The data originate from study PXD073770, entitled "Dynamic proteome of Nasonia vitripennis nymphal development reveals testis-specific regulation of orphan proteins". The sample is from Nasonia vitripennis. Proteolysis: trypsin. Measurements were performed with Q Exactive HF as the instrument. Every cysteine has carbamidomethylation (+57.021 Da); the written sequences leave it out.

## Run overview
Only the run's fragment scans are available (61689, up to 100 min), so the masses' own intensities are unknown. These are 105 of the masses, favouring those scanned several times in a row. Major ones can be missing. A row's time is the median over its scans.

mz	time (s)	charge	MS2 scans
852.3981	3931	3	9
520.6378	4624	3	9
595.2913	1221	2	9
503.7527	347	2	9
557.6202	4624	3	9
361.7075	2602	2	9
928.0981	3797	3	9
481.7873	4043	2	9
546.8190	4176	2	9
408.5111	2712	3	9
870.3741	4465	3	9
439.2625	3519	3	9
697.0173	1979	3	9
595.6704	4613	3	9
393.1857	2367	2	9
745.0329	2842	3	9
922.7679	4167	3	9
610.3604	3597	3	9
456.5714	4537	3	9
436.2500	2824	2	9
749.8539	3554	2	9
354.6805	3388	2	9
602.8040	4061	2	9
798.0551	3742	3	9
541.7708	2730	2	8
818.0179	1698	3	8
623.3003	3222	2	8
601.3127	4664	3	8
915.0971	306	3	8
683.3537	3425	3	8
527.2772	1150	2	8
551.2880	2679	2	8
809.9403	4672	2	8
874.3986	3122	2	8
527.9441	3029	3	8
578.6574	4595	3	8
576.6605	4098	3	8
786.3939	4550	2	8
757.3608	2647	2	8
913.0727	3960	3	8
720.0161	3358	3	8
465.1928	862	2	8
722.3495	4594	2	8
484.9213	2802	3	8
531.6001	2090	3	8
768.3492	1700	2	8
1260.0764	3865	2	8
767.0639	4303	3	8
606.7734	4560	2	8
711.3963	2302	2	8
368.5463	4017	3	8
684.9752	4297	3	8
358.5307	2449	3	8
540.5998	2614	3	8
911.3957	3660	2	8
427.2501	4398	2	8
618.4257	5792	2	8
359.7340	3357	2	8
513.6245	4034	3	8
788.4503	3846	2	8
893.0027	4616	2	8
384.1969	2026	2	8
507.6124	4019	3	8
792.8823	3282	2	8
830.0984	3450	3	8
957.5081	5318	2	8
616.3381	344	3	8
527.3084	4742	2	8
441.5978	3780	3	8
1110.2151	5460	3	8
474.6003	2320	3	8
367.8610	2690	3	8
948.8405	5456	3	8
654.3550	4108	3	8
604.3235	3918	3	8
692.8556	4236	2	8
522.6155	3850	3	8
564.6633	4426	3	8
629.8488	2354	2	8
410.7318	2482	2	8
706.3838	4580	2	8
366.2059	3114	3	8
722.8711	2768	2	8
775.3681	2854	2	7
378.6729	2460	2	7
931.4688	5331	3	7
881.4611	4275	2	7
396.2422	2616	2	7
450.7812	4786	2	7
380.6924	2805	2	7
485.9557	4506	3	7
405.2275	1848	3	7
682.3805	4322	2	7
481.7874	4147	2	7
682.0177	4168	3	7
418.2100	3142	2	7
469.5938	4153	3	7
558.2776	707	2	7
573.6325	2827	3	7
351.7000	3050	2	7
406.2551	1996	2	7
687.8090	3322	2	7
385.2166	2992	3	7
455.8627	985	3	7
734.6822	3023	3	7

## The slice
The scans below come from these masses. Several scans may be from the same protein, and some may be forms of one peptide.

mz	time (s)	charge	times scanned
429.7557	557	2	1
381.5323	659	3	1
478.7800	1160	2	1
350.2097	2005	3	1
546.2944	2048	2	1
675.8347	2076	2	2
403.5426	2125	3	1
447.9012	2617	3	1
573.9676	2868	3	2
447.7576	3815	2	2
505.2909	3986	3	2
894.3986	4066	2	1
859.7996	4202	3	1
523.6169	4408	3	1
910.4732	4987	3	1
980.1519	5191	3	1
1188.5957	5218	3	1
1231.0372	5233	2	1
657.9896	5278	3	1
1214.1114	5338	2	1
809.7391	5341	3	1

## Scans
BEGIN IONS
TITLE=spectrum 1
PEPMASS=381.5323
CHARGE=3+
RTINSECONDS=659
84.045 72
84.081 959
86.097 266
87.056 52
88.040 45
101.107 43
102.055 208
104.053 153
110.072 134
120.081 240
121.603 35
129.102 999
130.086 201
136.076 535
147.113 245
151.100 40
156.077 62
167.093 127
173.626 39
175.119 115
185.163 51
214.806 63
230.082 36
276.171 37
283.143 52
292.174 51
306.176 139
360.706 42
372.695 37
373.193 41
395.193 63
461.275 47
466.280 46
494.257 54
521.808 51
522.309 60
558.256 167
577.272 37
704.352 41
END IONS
Shortlist:
  KYFNEDAKK [highly likely]
Source protein: Neprilysin-2 (100115299, A0A7M7H5N6)
Peak assignments: 84.045 immonium E-H2O, 84.081 immonium K-NH3, 87.056 immonium N, 88.040 immonium D, 101.107 a1, 102.055 immonium E, 120.081 immonium F, 129.102 y1-H2O, 130.086 y1-NH3, 136.076 immonium Y, 147.113 y1, 173.626 y3(2+), 461.275 y4, 704.352 y6

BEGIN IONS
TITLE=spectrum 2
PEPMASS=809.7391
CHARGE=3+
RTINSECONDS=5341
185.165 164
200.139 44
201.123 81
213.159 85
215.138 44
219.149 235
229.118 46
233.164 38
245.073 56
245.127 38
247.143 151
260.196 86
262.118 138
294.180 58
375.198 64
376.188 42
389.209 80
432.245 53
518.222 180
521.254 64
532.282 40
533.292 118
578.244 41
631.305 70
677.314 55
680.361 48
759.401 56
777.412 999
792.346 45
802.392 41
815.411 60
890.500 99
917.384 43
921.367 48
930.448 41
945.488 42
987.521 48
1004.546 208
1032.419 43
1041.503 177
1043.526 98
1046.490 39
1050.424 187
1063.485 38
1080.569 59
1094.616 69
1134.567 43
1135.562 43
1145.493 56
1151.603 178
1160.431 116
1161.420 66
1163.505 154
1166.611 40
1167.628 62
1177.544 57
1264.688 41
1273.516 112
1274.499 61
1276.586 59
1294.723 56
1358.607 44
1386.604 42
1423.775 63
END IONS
Shortlist:
  FVESDVDEELLFNIPFTGDIK [almost certain]
Source protein: PITH domain-containing protein (A0A7M7QQ03)
Peak assignments: 201.123 int. VE-CO, 219.149 a2, 229.118 int. VE, 245.127 int. PF, 247.143 b2, 260.196 y2, 262.118 int. FN, 376.188 b3, 389.209 y7(2+), 432.245 y4, 518.222 int. PFTGD, 533.292 y5, 578.244 b5, 631.305 int. PFTGDI, 677.314 b6, 680.361 y6, 759.401 y7-H2O, 777.412 y7, 792.346 b7, 890.500 y8, 987.521 y9-NH3, 1004.546 y9, 1032.419 b9-H2O, 1050.424 b9, 1134.567 y10-NH3, 1135.562 y10-NH3 M+1, 1145.493 b10-H2O, 1151.603 y10, 1163.505 b10, 1264.688 y11, 1276.586 b11

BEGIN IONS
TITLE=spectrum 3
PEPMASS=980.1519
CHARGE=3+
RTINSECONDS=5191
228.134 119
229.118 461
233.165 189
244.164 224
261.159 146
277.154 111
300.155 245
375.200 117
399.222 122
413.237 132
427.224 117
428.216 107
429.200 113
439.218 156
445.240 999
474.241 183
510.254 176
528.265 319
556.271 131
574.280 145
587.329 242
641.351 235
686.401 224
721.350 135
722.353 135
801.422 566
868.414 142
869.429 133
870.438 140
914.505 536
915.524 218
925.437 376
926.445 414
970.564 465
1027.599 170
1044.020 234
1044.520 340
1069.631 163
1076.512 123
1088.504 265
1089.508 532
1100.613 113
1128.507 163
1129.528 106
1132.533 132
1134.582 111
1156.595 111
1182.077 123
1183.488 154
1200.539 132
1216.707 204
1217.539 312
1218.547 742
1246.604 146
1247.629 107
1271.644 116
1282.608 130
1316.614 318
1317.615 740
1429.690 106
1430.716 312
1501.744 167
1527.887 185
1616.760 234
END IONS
Shortlist:
  IFNAEVLFREDCTADELIDVINANR at M+1 [almost certain]
Source protein: Developmentally-regulated GTP-binding protein 2 (100118319, A0A7M7G457)
Peak assignments: 233.165 a2, 261.159 b2, 300.155 int. AEV, 375.200 b3, 413.237 int. AEVL, 429.200 int. ADEL, 474.241 y4, 587.329 y5, 686.401 y6, 801.422 y7, 914.505 y8, 1027.599 y9, 1132.533 y19(2+), 1182.077 y20(2+), 1246.604 y21(2+), 1271.644 y11, 1316.614 b23-NH3(2+)

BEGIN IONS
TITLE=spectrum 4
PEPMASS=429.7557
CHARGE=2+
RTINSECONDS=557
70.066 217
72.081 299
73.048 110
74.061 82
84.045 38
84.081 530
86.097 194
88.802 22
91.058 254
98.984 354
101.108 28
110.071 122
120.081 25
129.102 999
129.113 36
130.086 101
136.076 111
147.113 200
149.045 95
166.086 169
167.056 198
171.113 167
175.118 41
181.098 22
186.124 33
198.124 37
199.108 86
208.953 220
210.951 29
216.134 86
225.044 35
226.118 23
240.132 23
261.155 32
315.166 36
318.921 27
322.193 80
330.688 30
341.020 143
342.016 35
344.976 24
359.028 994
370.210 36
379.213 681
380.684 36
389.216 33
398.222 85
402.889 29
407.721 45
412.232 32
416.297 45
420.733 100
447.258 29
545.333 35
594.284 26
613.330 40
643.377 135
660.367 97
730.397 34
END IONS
Shortlist:
  KSPVSVNK [almost certain]
Source protein: Uncharacterized protein (A0A7M7GHF5)
Peak assignments: 70.066 immonium P, 72.081 immonium V, 84.081 immonium K-NH3, 101.108 a1, 129.102 y1-H2O, 130.086 y1-NH3, 147.113 y1, 198.124 b2-H2O, 199.108 b2-NH3, 216.134 b2, 261.155 y2, 322.193 y6(2+), 447.258 y4, 643.377 y6, 730.397 y7

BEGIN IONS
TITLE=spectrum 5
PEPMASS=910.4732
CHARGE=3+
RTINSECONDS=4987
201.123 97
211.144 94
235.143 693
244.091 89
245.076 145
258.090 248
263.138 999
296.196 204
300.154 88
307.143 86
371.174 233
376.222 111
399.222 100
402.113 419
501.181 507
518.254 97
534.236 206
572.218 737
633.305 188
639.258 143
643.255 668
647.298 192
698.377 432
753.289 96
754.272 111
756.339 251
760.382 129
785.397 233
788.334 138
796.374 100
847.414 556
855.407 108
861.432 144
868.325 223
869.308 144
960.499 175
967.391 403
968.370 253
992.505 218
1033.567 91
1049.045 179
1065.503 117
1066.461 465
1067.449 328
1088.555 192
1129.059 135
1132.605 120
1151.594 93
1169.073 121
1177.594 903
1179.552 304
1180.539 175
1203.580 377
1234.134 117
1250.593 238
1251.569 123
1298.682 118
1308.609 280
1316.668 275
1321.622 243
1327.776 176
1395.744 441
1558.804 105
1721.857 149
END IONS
Shortlist:
  VYLPCLYVYNKIDQISIEEVDR [highly likely]
Source protein: Developmentally-regulated GTP-binding protein 2 (100118319, A0A7M7G457)
Peak assignments: 235.143 a2, 263.138 b2, 371.174 int. LPC, 376.222 b3, 518.254 y4, 534.236 int. YLPC, 633.305 b5, 647.298 y5, 760.382 y6, 785.397 y19(3+), 847.414 y7, 861.432 y14(2+), 960.499 y8, 992.505 y16(2+), 1049.045 y17(2+), 1088.555 y9, 1129.059 y18(2+), 1169.073 y19-NH3(2+), 1177.594 y19(2+), 1203.580 y10, 1234.134 y20(2+), 1316.668 y11, 1558.804 y13, 1721.857 y14

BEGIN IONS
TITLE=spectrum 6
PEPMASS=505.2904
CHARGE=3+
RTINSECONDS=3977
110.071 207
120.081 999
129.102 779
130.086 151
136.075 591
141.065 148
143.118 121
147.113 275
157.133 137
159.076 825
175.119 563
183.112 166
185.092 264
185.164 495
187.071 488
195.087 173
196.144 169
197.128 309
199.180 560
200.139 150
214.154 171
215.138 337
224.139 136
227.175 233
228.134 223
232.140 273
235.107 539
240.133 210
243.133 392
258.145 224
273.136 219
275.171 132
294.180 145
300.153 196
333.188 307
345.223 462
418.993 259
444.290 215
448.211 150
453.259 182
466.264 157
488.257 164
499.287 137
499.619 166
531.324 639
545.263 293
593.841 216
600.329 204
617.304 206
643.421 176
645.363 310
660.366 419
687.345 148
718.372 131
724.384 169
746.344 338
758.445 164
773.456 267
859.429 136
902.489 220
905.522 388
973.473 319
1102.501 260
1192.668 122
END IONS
Shortlist:
  QLLEKELESVGIR [almost certain]
Source protein: Developmentally-regulated GTP-binding protein 2 (100118319, A0A7M7G457)
Peak assignments: 175.119 y1, 214.154 a2, 224.139 b2-H2O, 345.223 y3, 444.290 y4, 466.264 b4-H2O, 499.287 parent-H2O(3+), 499.619 parent-NH3(3+), 531.324 y5, 660.366 y6, 724.384 b6-NH3, 773.456 y7, 902.489 y8
Another precursor seems to contribute: DALIENLEEGHFK, 3+, precursor 505.59. Ions: 147.113 y1, 187.071 b2, 294.180 y2, 300.153 b3, 488.257 y4, 617.304 y5, 746.344 y6, 859.429 y7, 973.473 y8

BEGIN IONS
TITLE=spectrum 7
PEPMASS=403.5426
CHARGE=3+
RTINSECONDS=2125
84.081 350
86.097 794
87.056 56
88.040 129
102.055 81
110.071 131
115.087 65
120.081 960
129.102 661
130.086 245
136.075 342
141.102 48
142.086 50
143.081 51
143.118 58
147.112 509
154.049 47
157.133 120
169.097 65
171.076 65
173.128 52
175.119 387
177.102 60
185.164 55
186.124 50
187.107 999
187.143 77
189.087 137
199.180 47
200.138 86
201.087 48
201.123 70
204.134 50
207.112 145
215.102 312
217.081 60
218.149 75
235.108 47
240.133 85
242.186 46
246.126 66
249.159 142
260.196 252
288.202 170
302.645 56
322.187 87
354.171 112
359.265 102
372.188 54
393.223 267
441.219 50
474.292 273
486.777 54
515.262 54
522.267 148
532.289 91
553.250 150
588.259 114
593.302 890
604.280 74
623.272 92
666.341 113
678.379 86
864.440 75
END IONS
Shortlist:
  SEKGEGFDVLK [almost certain]
Source protein: Developmentally-regulated GTP-binding protein 2 (100118319, A0A7M7G457)
Peak assignments: 84.081 immonium K-NH3, 86.097 immonium L/I, 88.040 immonium D, 102.055 immonium E, 120.081 immonium F, 129.102 y1-H2O, 130.086 y1-NH3, 147.112 y1, 189.087 a2, 217.081 b2, 242.186 y2-H2O, 260.196 y2, 359.265 y3, 372.188 int. KGEG, 474.292 y4, 588.259 b6, 678.379 y6, 864.440 y8

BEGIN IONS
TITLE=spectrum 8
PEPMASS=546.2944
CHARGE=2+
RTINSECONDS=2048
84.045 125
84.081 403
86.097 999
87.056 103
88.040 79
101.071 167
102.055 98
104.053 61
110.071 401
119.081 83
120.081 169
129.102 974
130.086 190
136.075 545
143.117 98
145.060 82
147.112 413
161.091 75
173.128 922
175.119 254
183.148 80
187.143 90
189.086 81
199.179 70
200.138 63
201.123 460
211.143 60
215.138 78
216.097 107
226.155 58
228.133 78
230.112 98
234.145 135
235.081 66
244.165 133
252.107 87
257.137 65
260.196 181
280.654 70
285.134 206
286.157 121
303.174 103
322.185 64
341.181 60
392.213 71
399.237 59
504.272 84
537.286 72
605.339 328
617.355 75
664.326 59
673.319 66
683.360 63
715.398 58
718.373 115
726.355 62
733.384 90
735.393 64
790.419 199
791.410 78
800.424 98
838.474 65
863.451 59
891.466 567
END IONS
Shortlist:
  TVTGGAPLYGR [highly likely]
Source protein: dual-specificity kinase (100123054, A0A7M7M745)
Peak assignments: 86.097 immonium L/I, 136.075 immonium Y, 173.128 a2, 175.119 y1, 183.148 int. PL-CO, 201.123 b2, 211.143 int. PL, 216.097 int. TGG, 303.174 y5(2+), 341.181 b4-H2O, 537.286 parent-H2O(2+), 605.339 y5, 790.419 y8, 891.466 y9

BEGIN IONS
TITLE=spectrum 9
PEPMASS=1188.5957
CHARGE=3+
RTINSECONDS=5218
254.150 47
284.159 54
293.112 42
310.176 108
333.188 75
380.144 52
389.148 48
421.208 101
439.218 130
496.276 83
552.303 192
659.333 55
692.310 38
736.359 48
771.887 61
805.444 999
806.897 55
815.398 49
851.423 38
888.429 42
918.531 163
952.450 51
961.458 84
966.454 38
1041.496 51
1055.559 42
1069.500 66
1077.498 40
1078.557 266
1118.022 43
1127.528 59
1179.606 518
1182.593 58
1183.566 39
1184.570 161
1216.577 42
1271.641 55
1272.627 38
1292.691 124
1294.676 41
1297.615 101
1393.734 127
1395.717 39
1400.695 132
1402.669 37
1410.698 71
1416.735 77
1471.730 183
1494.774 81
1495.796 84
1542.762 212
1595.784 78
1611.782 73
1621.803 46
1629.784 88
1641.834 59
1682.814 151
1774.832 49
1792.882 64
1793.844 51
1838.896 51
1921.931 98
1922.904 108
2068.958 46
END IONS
Shortlist:
  STLLSTLTHTESEAASYEFTTLTCIPGVIEYK at M+1 [almost certain]
Source protein: Developmentally-regulated GTP-binding protein 2 (100118319, A0A7M7G457)
Peak assignments: 254.150 int. PGV, 284.159 b3-H2O, 293.112 int. YE, 310.176 y2, 380.144 int. SYE, 421.208 y3-H2O, 439.218 y3, 496.276 int. PGVIE, 552.303 y4, 736.359 b14(2+), 771.887 b15(2+), 805.444 y7, 815.398 b16(2+), 918.531 y8, 952.450 b18-H2O(2+), 961.458 b18(2+), 1055.559 b10, 1078.557 y9, 1179.606 y10, 1182.593 parent-NH3(3+), 1183.566 b22-H2O(2+), 1271.641 b12, 1292.691 y11, 1393.734 y12, 1400.695 b13, 1471.730 b14, 1494.774 y13, 1542.762 b15, 1611.782 b16-H2O, 1629.784 b16, 1641.834 y14, 1774.832 b17-H2O, 1792.882 b17, 1921.931 b18, 2068.958 b19

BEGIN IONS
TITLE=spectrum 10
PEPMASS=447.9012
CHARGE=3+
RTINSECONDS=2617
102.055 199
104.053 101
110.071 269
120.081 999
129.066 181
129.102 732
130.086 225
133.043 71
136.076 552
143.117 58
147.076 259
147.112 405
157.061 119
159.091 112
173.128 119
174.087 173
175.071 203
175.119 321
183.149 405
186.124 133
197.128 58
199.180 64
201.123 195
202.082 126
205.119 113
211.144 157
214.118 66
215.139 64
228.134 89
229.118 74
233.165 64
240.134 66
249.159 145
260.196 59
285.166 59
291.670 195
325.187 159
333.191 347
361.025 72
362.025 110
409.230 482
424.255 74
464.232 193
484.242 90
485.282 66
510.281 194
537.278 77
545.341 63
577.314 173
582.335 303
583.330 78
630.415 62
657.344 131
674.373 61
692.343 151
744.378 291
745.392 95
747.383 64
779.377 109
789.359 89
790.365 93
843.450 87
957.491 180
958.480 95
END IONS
Shortlist:
  SSPINVSFTPHR [almost certain]
Source protein: Uncharacterized protein (A0A7M7GHF5)
Peak assignments: 110.071 immonium H, 120.081 immonium F, 147.076 a2, 157.061 b2-H2O, 175.071 b2, 175.119 y1, 205.119 y3(2+), 325.187 int. PIN, 409.230 y3, 424.255 int. PINV, 510.281 y4, 657.344 y5, 744.378 y6, 843.450 y7, 957.491 y8

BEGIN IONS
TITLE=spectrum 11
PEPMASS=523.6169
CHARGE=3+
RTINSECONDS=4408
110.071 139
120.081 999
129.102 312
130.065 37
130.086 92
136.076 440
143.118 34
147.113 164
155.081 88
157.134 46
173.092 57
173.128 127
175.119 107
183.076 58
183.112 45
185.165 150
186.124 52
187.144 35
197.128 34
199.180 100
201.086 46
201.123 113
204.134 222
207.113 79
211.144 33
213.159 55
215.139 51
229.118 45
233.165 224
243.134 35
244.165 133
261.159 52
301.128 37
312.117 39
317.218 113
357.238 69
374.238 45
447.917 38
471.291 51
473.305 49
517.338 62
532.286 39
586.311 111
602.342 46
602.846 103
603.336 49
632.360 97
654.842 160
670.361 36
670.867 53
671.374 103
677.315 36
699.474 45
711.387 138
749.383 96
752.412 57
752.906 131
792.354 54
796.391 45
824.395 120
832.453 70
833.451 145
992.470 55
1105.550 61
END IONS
Shortlist:
  FLDRYEIDSLIGK [almost certain]
Source protein: dual-specificity kinase (100123054, A0A7M7M745)
Peak assignments: 120.081 immonium F, 129.102 y1-H2O, 130.086 y1-NH3, 136.076 immonium Y, 147.113 y1, 173.128 int. SL-CO, 183.112 int. SL-H2O, 186.124 y2-H2O, 201.123 int. SL, 204.134 y2, 215.139 int. EI-CO, 229.118 int. LD, 233.165 a2, 243.134 int. EI, 261.159 b2, 317.218 y3, 517.338 y5, 532.286 b4, 632.360 y6, 654.842 y11(2+), 711.387 y12(2+), 824.395 b6

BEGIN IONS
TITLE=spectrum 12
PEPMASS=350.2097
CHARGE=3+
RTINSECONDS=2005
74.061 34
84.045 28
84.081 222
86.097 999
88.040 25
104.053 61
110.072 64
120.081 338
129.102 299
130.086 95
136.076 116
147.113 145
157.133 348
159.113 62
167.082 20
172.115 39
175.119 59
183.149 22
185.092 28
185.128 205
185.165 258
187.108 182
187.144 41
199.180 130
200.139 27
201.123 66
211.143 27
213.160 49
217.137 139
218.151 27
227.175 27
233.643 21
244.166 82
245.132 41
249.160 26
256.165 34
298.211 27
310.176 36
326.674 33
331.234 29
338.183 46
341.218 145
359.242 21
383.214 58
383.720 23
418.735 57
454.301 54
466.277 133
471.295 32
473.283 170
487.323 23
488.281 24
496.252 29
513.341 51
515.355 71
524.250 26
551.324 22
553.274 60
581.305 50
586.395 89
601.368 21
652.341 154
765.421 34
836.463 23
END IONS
Shortlist:
  VIALADYRK [almost certain]
Source protein: Nucleolar protein 56 (A0A7M7IWG8)
Peak assignments: 74.061 y1(2+), 84.081 immonium K-NH3, 86.097 immonium L/I, 88.040 immonium D, 129.102 y1-H2O, 130.086 y1-NH3, 136.076 immonium Y, 147.113 y1, 185.165 a2, 213.160 b2, 233.643 y3(2+), 298.211 int. IAL, 326.674 y5(2+), 383.214 y6(2+), 418.735 y7(2+), 466.277 y3, 581.305 y4, 652.341 y5, 765.421 y6, 836.463 y7
Another precursor seems to contribute: LAAIIAK, 2+, precursor 350.24. Ions: 185.128 b2, 218.151 y2, 256.165 b3, 331.234 y3, 515.355 y5, 586.395 y6

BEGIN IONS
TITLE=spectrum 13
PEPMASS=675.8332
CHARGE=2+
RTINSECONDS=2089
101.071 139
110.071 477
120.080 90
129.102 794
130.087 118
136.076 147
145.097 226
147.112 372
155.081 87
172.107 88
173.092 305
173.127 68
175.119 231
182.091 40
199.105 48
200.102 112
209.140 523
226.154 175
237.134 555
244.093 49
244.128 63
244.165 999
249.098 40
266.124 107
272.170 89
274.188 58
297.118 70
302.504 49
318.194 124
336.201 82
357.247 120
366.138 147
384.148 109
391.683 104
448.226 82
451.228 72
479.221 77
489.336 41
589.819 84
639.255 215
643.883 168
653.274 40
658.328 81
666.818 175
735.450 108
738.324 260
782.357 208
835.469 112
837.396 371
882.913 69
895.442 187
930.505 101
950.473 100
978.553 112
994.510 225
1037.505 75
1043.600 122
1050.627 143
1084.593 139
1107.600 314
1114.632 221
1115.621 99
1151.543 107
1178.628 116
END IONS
Shortlist:
  QANSIVVSCNMK [highly likely]
Source protein: Developmentally-regulated GTP-binding protein 2 (100118319, A0A7M7G457)
Peak assignments: 101.071 a1, 129.102 y1-H2O, 130.087 y1-NH3, 147.112 y1, 172.107 a2, 182.091 b2-H2O, 200.102 b2, 297.118 b3-NH3, 384.148 b4-NH3, 639.255 y5, 666.818 parent-H2O(2+), 738.324 y6, 837.396 y7, 950.473 y8, 1037.505 y9, 1151.543 y10
Another precursor seems to contribute: HVVQNGM[Oxidation]IVIPK, 2+, precursor 675.88. Ions: 237.134 b2, 244.165 y2, 336.201 b3, 357.247 y3, 782.357 b7, 895.442 b8, 994.510 b9

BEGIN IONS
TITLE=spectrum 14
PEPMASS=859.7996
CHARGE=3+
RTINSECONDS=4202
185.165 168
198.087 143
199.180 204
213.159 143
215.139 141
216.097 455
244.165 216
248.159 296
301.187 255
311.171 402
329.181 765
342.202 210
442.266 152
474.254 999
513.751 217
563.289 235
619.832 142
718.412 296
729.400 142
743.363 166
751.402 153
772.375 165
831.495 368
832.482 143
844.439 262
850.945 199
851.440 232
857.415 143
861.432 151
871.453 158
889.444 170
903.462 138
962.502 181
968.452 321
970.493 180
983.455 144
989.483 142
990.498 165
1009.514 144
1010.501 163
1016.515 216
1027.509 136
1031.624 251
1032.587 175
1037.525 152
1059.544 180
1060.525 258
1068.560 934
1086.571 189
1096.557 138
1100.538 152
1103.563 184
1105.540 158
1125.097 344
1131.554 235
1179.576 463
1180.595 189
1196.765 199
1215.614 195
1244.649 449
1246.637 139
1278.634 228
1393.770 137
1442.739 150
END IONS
Shortlist:
  NTIIPDDKTSVNTFSIISDKLQK [highly likely]
Source protein: Neprilysin-2 (100115299, A0A7M7H5N6)
Peak assignments: 198.087 b2-H2O, 216.097 b2, 301.187 a3, 311.171 b3-H2O, 329.181 b3, 442.266 b4, 718.412 y6, 831.495 y7, 1059.544 y19-H2O(2+), 1068.560 y19(2+), 1086.571 b20-H2O(2+), 1125.097 y20(2+), 1393.770 y12
Another precursor seems to contribute: KFNLEELDAALPETK, 2+, precursor 859.45. Ions: 248.159 y2, 474.254 y4, 844.439 y8, 1060.525 b9, 1215.614 y11, 1244.649 b11, 1442.739 y13

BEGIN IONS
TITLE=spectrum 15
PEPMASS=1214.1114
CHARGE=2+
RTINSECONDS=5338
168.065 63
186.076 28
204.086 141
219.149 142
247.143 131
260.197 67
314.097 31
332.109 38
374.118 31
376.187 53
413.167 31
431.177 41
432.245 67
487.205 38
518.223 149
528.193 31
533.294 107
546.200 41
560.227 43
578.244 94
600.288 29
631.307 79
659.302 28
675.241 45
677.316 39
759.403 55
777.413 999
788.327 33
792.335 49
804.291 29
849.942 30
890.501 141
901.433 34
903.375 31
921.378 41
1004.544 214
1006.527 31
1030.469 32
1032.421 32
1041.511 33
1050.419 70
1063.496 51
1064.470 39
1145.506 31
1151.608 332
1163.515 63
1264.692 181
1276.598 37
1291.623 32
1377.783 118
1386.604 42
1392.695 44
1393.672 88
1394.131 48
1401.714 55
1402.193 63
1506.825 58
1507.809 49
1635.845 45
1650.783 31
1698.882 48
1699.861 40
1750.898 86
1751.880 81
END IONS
The same neutral mass as scan 2, at another charge and at about the same time. Recurring here: that scan's y2, y4, y5, y7, y8, y9, y10 and y11.
Shortlist:
  FVESDVDEELLFNIPFTGDIK [highly likely]
Source protein: PITH domain-containing protein (A0A7M7QQ03)
Peak assignments: 219.149 a2, 247.143 b2, 260.197 y2, 314.097 int. ESD-H2O, 332.109 int. ESD, 374.118 int. DEE, 376.187 b3, 431.177 int. VESD, 432.245 y4, 487.205 int. DEEL, 518.223 int. PFTGD, 533.294 y5, 560.227 b5-H2O, 578.244 b5, 631.307 int. PFTGDI, 659.302 b6-H2O, 677.316 b6, 759.403 y7-H2O, 777.413 y7, 792.335 b7, 890.501 y8, 903.375 b8-H2O, 921.378 b8, 1004.544 y9, 1032.421 b9-H2O, 1050.419 b9, 1145.506 b10-H2O, 1151.608 y10, 1163.515 b10, 1264.692 y11, 1276.598 b11, 1377.783 y12, 1506.825 y13, 1635.845 y14, 1650.783 b14, 1750.898 y15

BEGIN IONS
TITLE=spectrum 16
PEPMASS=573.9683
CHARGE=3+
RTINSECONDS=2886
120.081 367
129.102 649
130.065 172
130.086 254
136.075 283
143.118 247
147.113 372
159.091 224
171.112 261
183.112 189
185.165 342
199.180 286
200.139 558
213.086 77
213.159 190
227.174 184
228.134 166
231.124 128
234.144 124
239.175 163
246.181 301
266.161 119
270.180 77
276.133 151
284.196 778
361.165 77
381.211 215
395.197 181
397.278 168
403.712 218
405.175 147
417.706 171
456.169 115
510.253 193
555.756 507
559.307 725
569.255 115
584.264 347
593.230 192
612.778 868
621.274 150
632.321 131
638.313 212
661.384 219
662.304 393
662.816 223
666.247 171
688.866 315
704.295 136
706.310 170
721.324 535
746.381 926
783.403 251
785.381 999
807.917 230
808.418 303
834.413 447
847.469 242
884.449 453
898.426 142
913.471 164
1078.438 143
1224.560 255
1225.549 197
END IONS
Shortlist:
  GLIIVGGPDDSHPSEVK [almost certain]
Source protein: PITH domain-containing protein (A0A7M7QQ03)
Peak assignments: 129.102 y1-H2O, 130.086 y1-NH3, 143.118 a2, 147.113 y1, 171.112 b2, 246.181 y2, 270.180 int. IVG, 284.196 b3, 397.278 b4, 555.756 y10(2+), 559.307 y5, 584.264 y11(2+), 612.778 y12(2+), 662.304 y13(2+), 783.403 y7, 898.426 y8

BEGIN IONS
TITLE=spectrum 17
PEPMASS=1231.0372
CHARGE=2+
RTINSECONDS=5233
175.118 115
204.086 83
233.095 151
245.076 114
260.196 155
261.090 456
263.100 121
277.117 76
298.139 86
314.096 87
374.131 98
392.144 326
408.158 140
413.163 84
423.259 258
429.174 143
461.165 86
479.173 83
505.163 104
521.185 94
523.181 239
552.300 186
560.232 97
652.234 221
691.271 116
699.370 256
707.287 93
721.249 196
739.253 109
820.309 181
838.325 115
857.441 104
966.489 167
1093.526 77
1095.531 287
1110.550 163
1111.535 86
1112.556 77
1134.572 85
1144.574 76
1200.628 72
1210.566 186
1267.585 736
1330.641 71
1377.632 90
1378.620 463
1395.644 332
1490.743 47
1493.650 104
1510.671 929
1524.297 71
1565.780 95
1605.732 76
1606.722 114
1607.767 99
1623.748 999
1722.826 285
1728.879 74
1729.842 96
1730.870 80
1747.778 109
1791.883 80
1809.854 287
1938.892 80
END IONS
Shortlist: not identified

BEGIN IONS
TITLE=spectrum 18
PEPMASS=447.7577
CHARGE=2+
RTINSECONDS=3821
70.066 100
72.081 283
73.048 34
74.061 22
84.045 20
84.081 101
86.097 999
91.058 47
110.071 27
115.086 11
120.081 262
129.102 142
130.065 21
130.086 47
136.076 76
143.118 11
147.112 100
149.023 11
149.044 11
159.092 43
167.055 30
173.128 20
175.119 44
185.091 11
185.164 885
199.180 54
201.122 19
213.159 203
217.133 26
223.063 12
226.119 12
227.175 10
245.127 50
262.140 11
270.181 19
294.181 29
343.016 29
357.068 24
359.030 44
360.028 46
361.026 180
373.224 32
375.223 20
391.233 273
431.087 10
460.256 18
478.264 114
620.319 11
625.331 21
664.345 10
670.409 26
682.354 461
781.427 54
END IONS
Shortlist:
  LVGFSPFK [almost certain]
Source protein: Nucleolar protein 56 (A0A7M7IWG8)
Peak assignments: 70.066 immonium P, 72.081 immonium V, 84.081 immonium K-NH3, 86.097 immonium L/I, 120.081 immonium F, 129.102 y1-H2O, 130.086 y1-NH3, 147.112 y1, 185.091 int. SP, 185.164 a2, 213.159 b2, 217.133 int. PF-CO, 245.127 int. PF, 270.181 b3, 294.181 y2, 373.224 y3-H2O, 391.233 y3, 460.256 y4-H2O, 478.264 y4, 625.331 y5, 664.345 y6-H2O, 682.354 y6, 781.427 y7

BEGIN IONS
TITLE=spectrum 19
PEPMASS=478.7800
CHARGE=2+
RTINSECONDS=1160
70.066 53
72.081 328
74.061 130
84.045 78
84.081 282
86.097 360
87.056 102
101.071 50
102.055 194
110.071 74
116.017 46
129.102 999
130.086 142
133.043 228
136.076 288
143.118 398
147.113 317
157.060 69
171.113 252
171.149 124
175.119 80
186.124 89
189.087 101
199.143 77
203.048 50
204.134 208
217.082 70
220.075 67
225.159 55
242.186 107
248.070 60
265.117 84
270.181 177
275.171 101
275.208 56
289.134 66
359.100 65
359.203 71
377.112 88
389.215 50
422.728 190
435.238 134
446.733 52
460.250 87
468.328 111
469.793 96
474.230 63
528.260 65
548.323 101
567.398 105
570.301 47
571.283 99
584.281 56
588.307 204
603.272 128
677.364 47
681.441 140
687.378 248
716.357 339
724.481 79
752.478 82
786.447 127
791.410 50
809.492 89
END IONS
Shortlist:
  GIVVQQGGAK [almost certain]
Source protein: UNC-45/Cro1/She4 central domain-containing protein (A0A7M7G5Z9)
Peak assignments: 72.081 immonium V, 84.045 immonium Q-NH3, 84.081 immonium K-NH3, 86.097 immonium L/I, 101.071 immonium Q, 129.102 y1-H2O, 130.086 y1-NH3, 143.118 a2, 147.113 y1, 171.113 b2, 242.186 a3, 270.181 b3, 275.171 y3, 460.250 y5, 571.283 y6-NH3, 588.307 y6, 687.378 y7, 786.447 y8
Another precursor seems to contribute: RVLVVNAGK, 2+, precursor 478.31. Ions: 204.134 y2, 389.215 y4, 468.328 b4, 567.398 b5, 681.441 b6, 752.478 b7

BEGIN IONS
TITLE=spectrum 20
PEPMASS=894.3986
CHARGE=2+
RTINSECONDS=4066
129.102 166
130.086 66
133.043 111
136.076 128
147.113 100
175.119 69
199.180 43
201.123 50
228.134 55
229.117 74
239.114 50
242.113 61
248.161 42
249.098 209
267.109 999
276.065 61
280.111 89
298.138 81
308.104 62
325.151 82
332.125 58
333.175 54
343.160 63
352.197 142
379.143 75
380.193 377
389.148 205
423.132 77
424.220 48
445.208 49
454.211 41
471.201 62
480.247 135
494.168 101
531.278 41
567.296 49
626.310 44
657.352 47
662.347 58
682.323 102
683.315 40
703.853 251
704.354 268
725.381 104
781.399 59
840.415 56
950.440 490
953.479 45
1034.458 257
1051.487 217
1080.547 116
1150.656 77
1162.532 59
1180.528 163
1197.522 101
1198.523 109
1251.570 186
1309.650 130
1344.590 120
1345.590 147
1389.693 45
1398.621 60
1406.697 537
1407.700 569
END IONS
Shortlist:
  IDCFAETPCNVFGEK at M+1 [almost certain]
Source protein: Nucleolar protein 56 (A0A7M7IWG8)
Peak assignments: 129.102 y1-H2O, 130.086 y1-NH3, 133.043 immonium C(cam), 147.113 y1, 201.123 a2, 229.117 b2, 333.175 y3, 379.143 int. CFA, 389.148 b3, 423.132 int. DCF, 471.201 int. PCNV, 480.247 y4, 494.168 int. DCFA, 950.440 y8, 1034.458 y9-NH3, 1051.487 y9, 1162.532 y10-H2O, 1180.528 y10, 1251.570 y11, 1398.621 y12

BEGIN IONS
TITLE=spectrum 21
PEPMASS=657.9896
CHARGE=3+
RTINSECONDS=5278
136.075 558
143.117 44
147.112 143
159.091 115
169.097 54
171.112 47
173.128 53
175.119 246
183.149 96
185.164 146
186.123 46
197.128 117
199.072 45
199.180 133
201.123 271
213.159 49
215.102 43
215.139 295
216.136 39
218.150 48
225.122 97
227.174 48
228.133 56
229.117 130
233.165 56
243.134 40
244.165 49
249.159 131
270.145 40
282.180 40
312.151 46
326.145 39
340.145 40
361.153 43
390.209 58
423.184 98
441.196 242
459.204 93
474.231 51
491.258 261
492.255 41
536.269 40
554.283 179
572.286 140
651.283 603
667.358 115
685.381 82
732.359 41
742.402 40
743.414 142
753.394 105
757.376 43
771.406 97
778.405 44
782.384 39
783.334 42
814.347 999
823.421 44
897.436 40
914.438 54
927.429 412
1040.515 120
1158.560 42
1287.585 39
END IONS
Shortlist:
  EIDTILSCLLYCTTNR [almost certain]
Source protein: UNC-45/Cro1/She4 central domain-containing protein (A0A7M7G5Z9)
Peak assignments: 136.075 immonium Y, 173.128 int. LS-CO, 175.119 y1, 199.180 int. IL-CO, 201.123 int. LS, 215.139 a2, 225.122 b2-H2O, 227.174 int. IL, 229.117 int. ID, 243.134 b2, 326.145 y5(2+), 340.145 b3-H2O, 361.153 int. LSC, 390.209 y3, 441.196 b4-H2O, 459.204 b4, 474.231 y4-NH3, 491.258 y4, 554.283 b5-H2O, 572.286 b5, 651.283 y5, 667.358 b6-H2O, 685.381 b6, 757.376 y12(2+), 814.347 y6, 914.438 b8-H2O, 927.429 y7, 1040.515 y8, 1287.585 y10

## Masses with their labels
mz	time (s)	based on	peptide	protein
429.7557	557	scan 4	KSPVSVNK	Uncharacterized protein (A0A7M7GHF5)
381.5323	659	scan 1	KYFNEDAKK	Neprilysin-2 (A0A7M7H5N6)
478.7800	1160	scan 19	GIVVQQGGAK	UNC-45/Cro1/She4 central domain-containing protein (A0A7M7G5Z9)
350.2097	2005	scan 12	VIALADYRK	Nucleolar protein 56 (A0A7M7IWG8)
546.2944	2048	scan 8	TVTGGAPLYGR	dual-specificity kinase (A0A7M7M745)
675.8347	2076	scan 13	QANSIVVSCNMK	Developmentally-regulated GTP-binding protein 2 (A0A7M7G457)
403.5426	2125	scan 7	SEKGEGFDVLK	Developmentally-regulated GTP-binding protein 2 (A0A7M7G457)
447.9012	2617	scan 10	SSPINVSFTPHR	Uncharacterized protein (A0A7M7GHF5)
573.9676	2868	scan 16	GLIIVGGPDDSHPSEVK	PITH domain-containing protein (A0A7M7QQ03)
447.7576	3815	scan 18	LVGFSPFK	Nucleolar protein 56 (A0A7M7IWG8)
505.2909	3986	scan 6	QLLEKELESVGIR	Developmentally-regulated GTP-binding protein 2 (A0A7M7G457)
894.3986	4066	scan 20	IDCFAETPCNVFGEK at M+1	Nucleolar protein 56 (A0A7M7IWG8)
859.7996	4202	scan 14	NTIIPDDKTSVNTFSIISDKLQK	Neprilysin-2 (A0A7M7H5N6)
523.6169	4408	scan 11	FLDRYEIDSLIGK	dual-specificity kinase (A0A7M7M745)
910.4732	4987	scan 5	VYLPCLYVYNKIDQISIEEVDR	Developmentally-regulated GTP-binding protein 2 (A0A7M7G457)
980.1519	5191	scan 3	IFNAEVLFREDCTADELIDVINANR at M+1	Developmentally-regulated GTP-binding protein 2 (A0A7M7G457)
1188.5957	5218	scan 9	STLLSTLTHTESEAASYEFTTLTCIPGVIEYK at M+1	Developmentally-regulated GTP-binding protein 2 (A0A7M7G457)
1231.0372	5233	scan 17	unknown	-
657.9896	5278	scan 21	EIDTILSCLLYCTTNR	UNC-45/Cro1/She4 central domain-containing protein (A0A7M7G5Z9)
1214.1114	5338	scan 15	FVESDVDEELLFNIPFTGDIK	PITH domain-containing protein (A0A7M7QQ03)
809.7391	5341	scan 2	FVESDVDEELLFNIPFTGDIK	PITH domain-containing protein (A0A7M7QQ03)

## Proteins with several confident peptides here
- Scans 1 and 14: 2 peptides of Neprilysin-2 (100115299, A0A7M7H5N6). These scans cover residues 189-211 and 510-518 of its 830 residues.
- Scans 2, 15 and 16: 2 peptides of PITH domain-containing protein (A0A7M7QQ03). These scans cover residues 58-78 and 81-97 of its 190 residues.
- Scans 3, 5, 6, 7, 9 and 13: 6 peptides of Developmentally-regulated GTP-binding protein 2 (100118319, A0A7M7G457). These scans cover residues 48-58, 75-106, 156-168, 211-257 and 261-272 of its 363 residues.
- Scans 4 and 10: 2 peptides of Uncharacterized protein (A0A7M7GHF5). These scans cover residues 205-216 and 848-855 of its 1036 residues.
- Scans 8 and 11: 2 peptides of dual-specificity kinase (100123054, A0A7M7M745). These scans cover residues 61-71 and 184-196 of its 706 residues.
- Scans 12, 18 and 20: 3 peptides of Nucleolar protein 56 (A0A7M7IWG8). These scans cover residues 48-55, 273-281 and 384-398 of its 499 residues.
- Scans 19 and 21: 2 peptides of UNC-45/Cro1/She4 central domain-containing protein (A0A7M7G5Z9). These scans cover residues 278-293 and 663-672 of its 946 residues.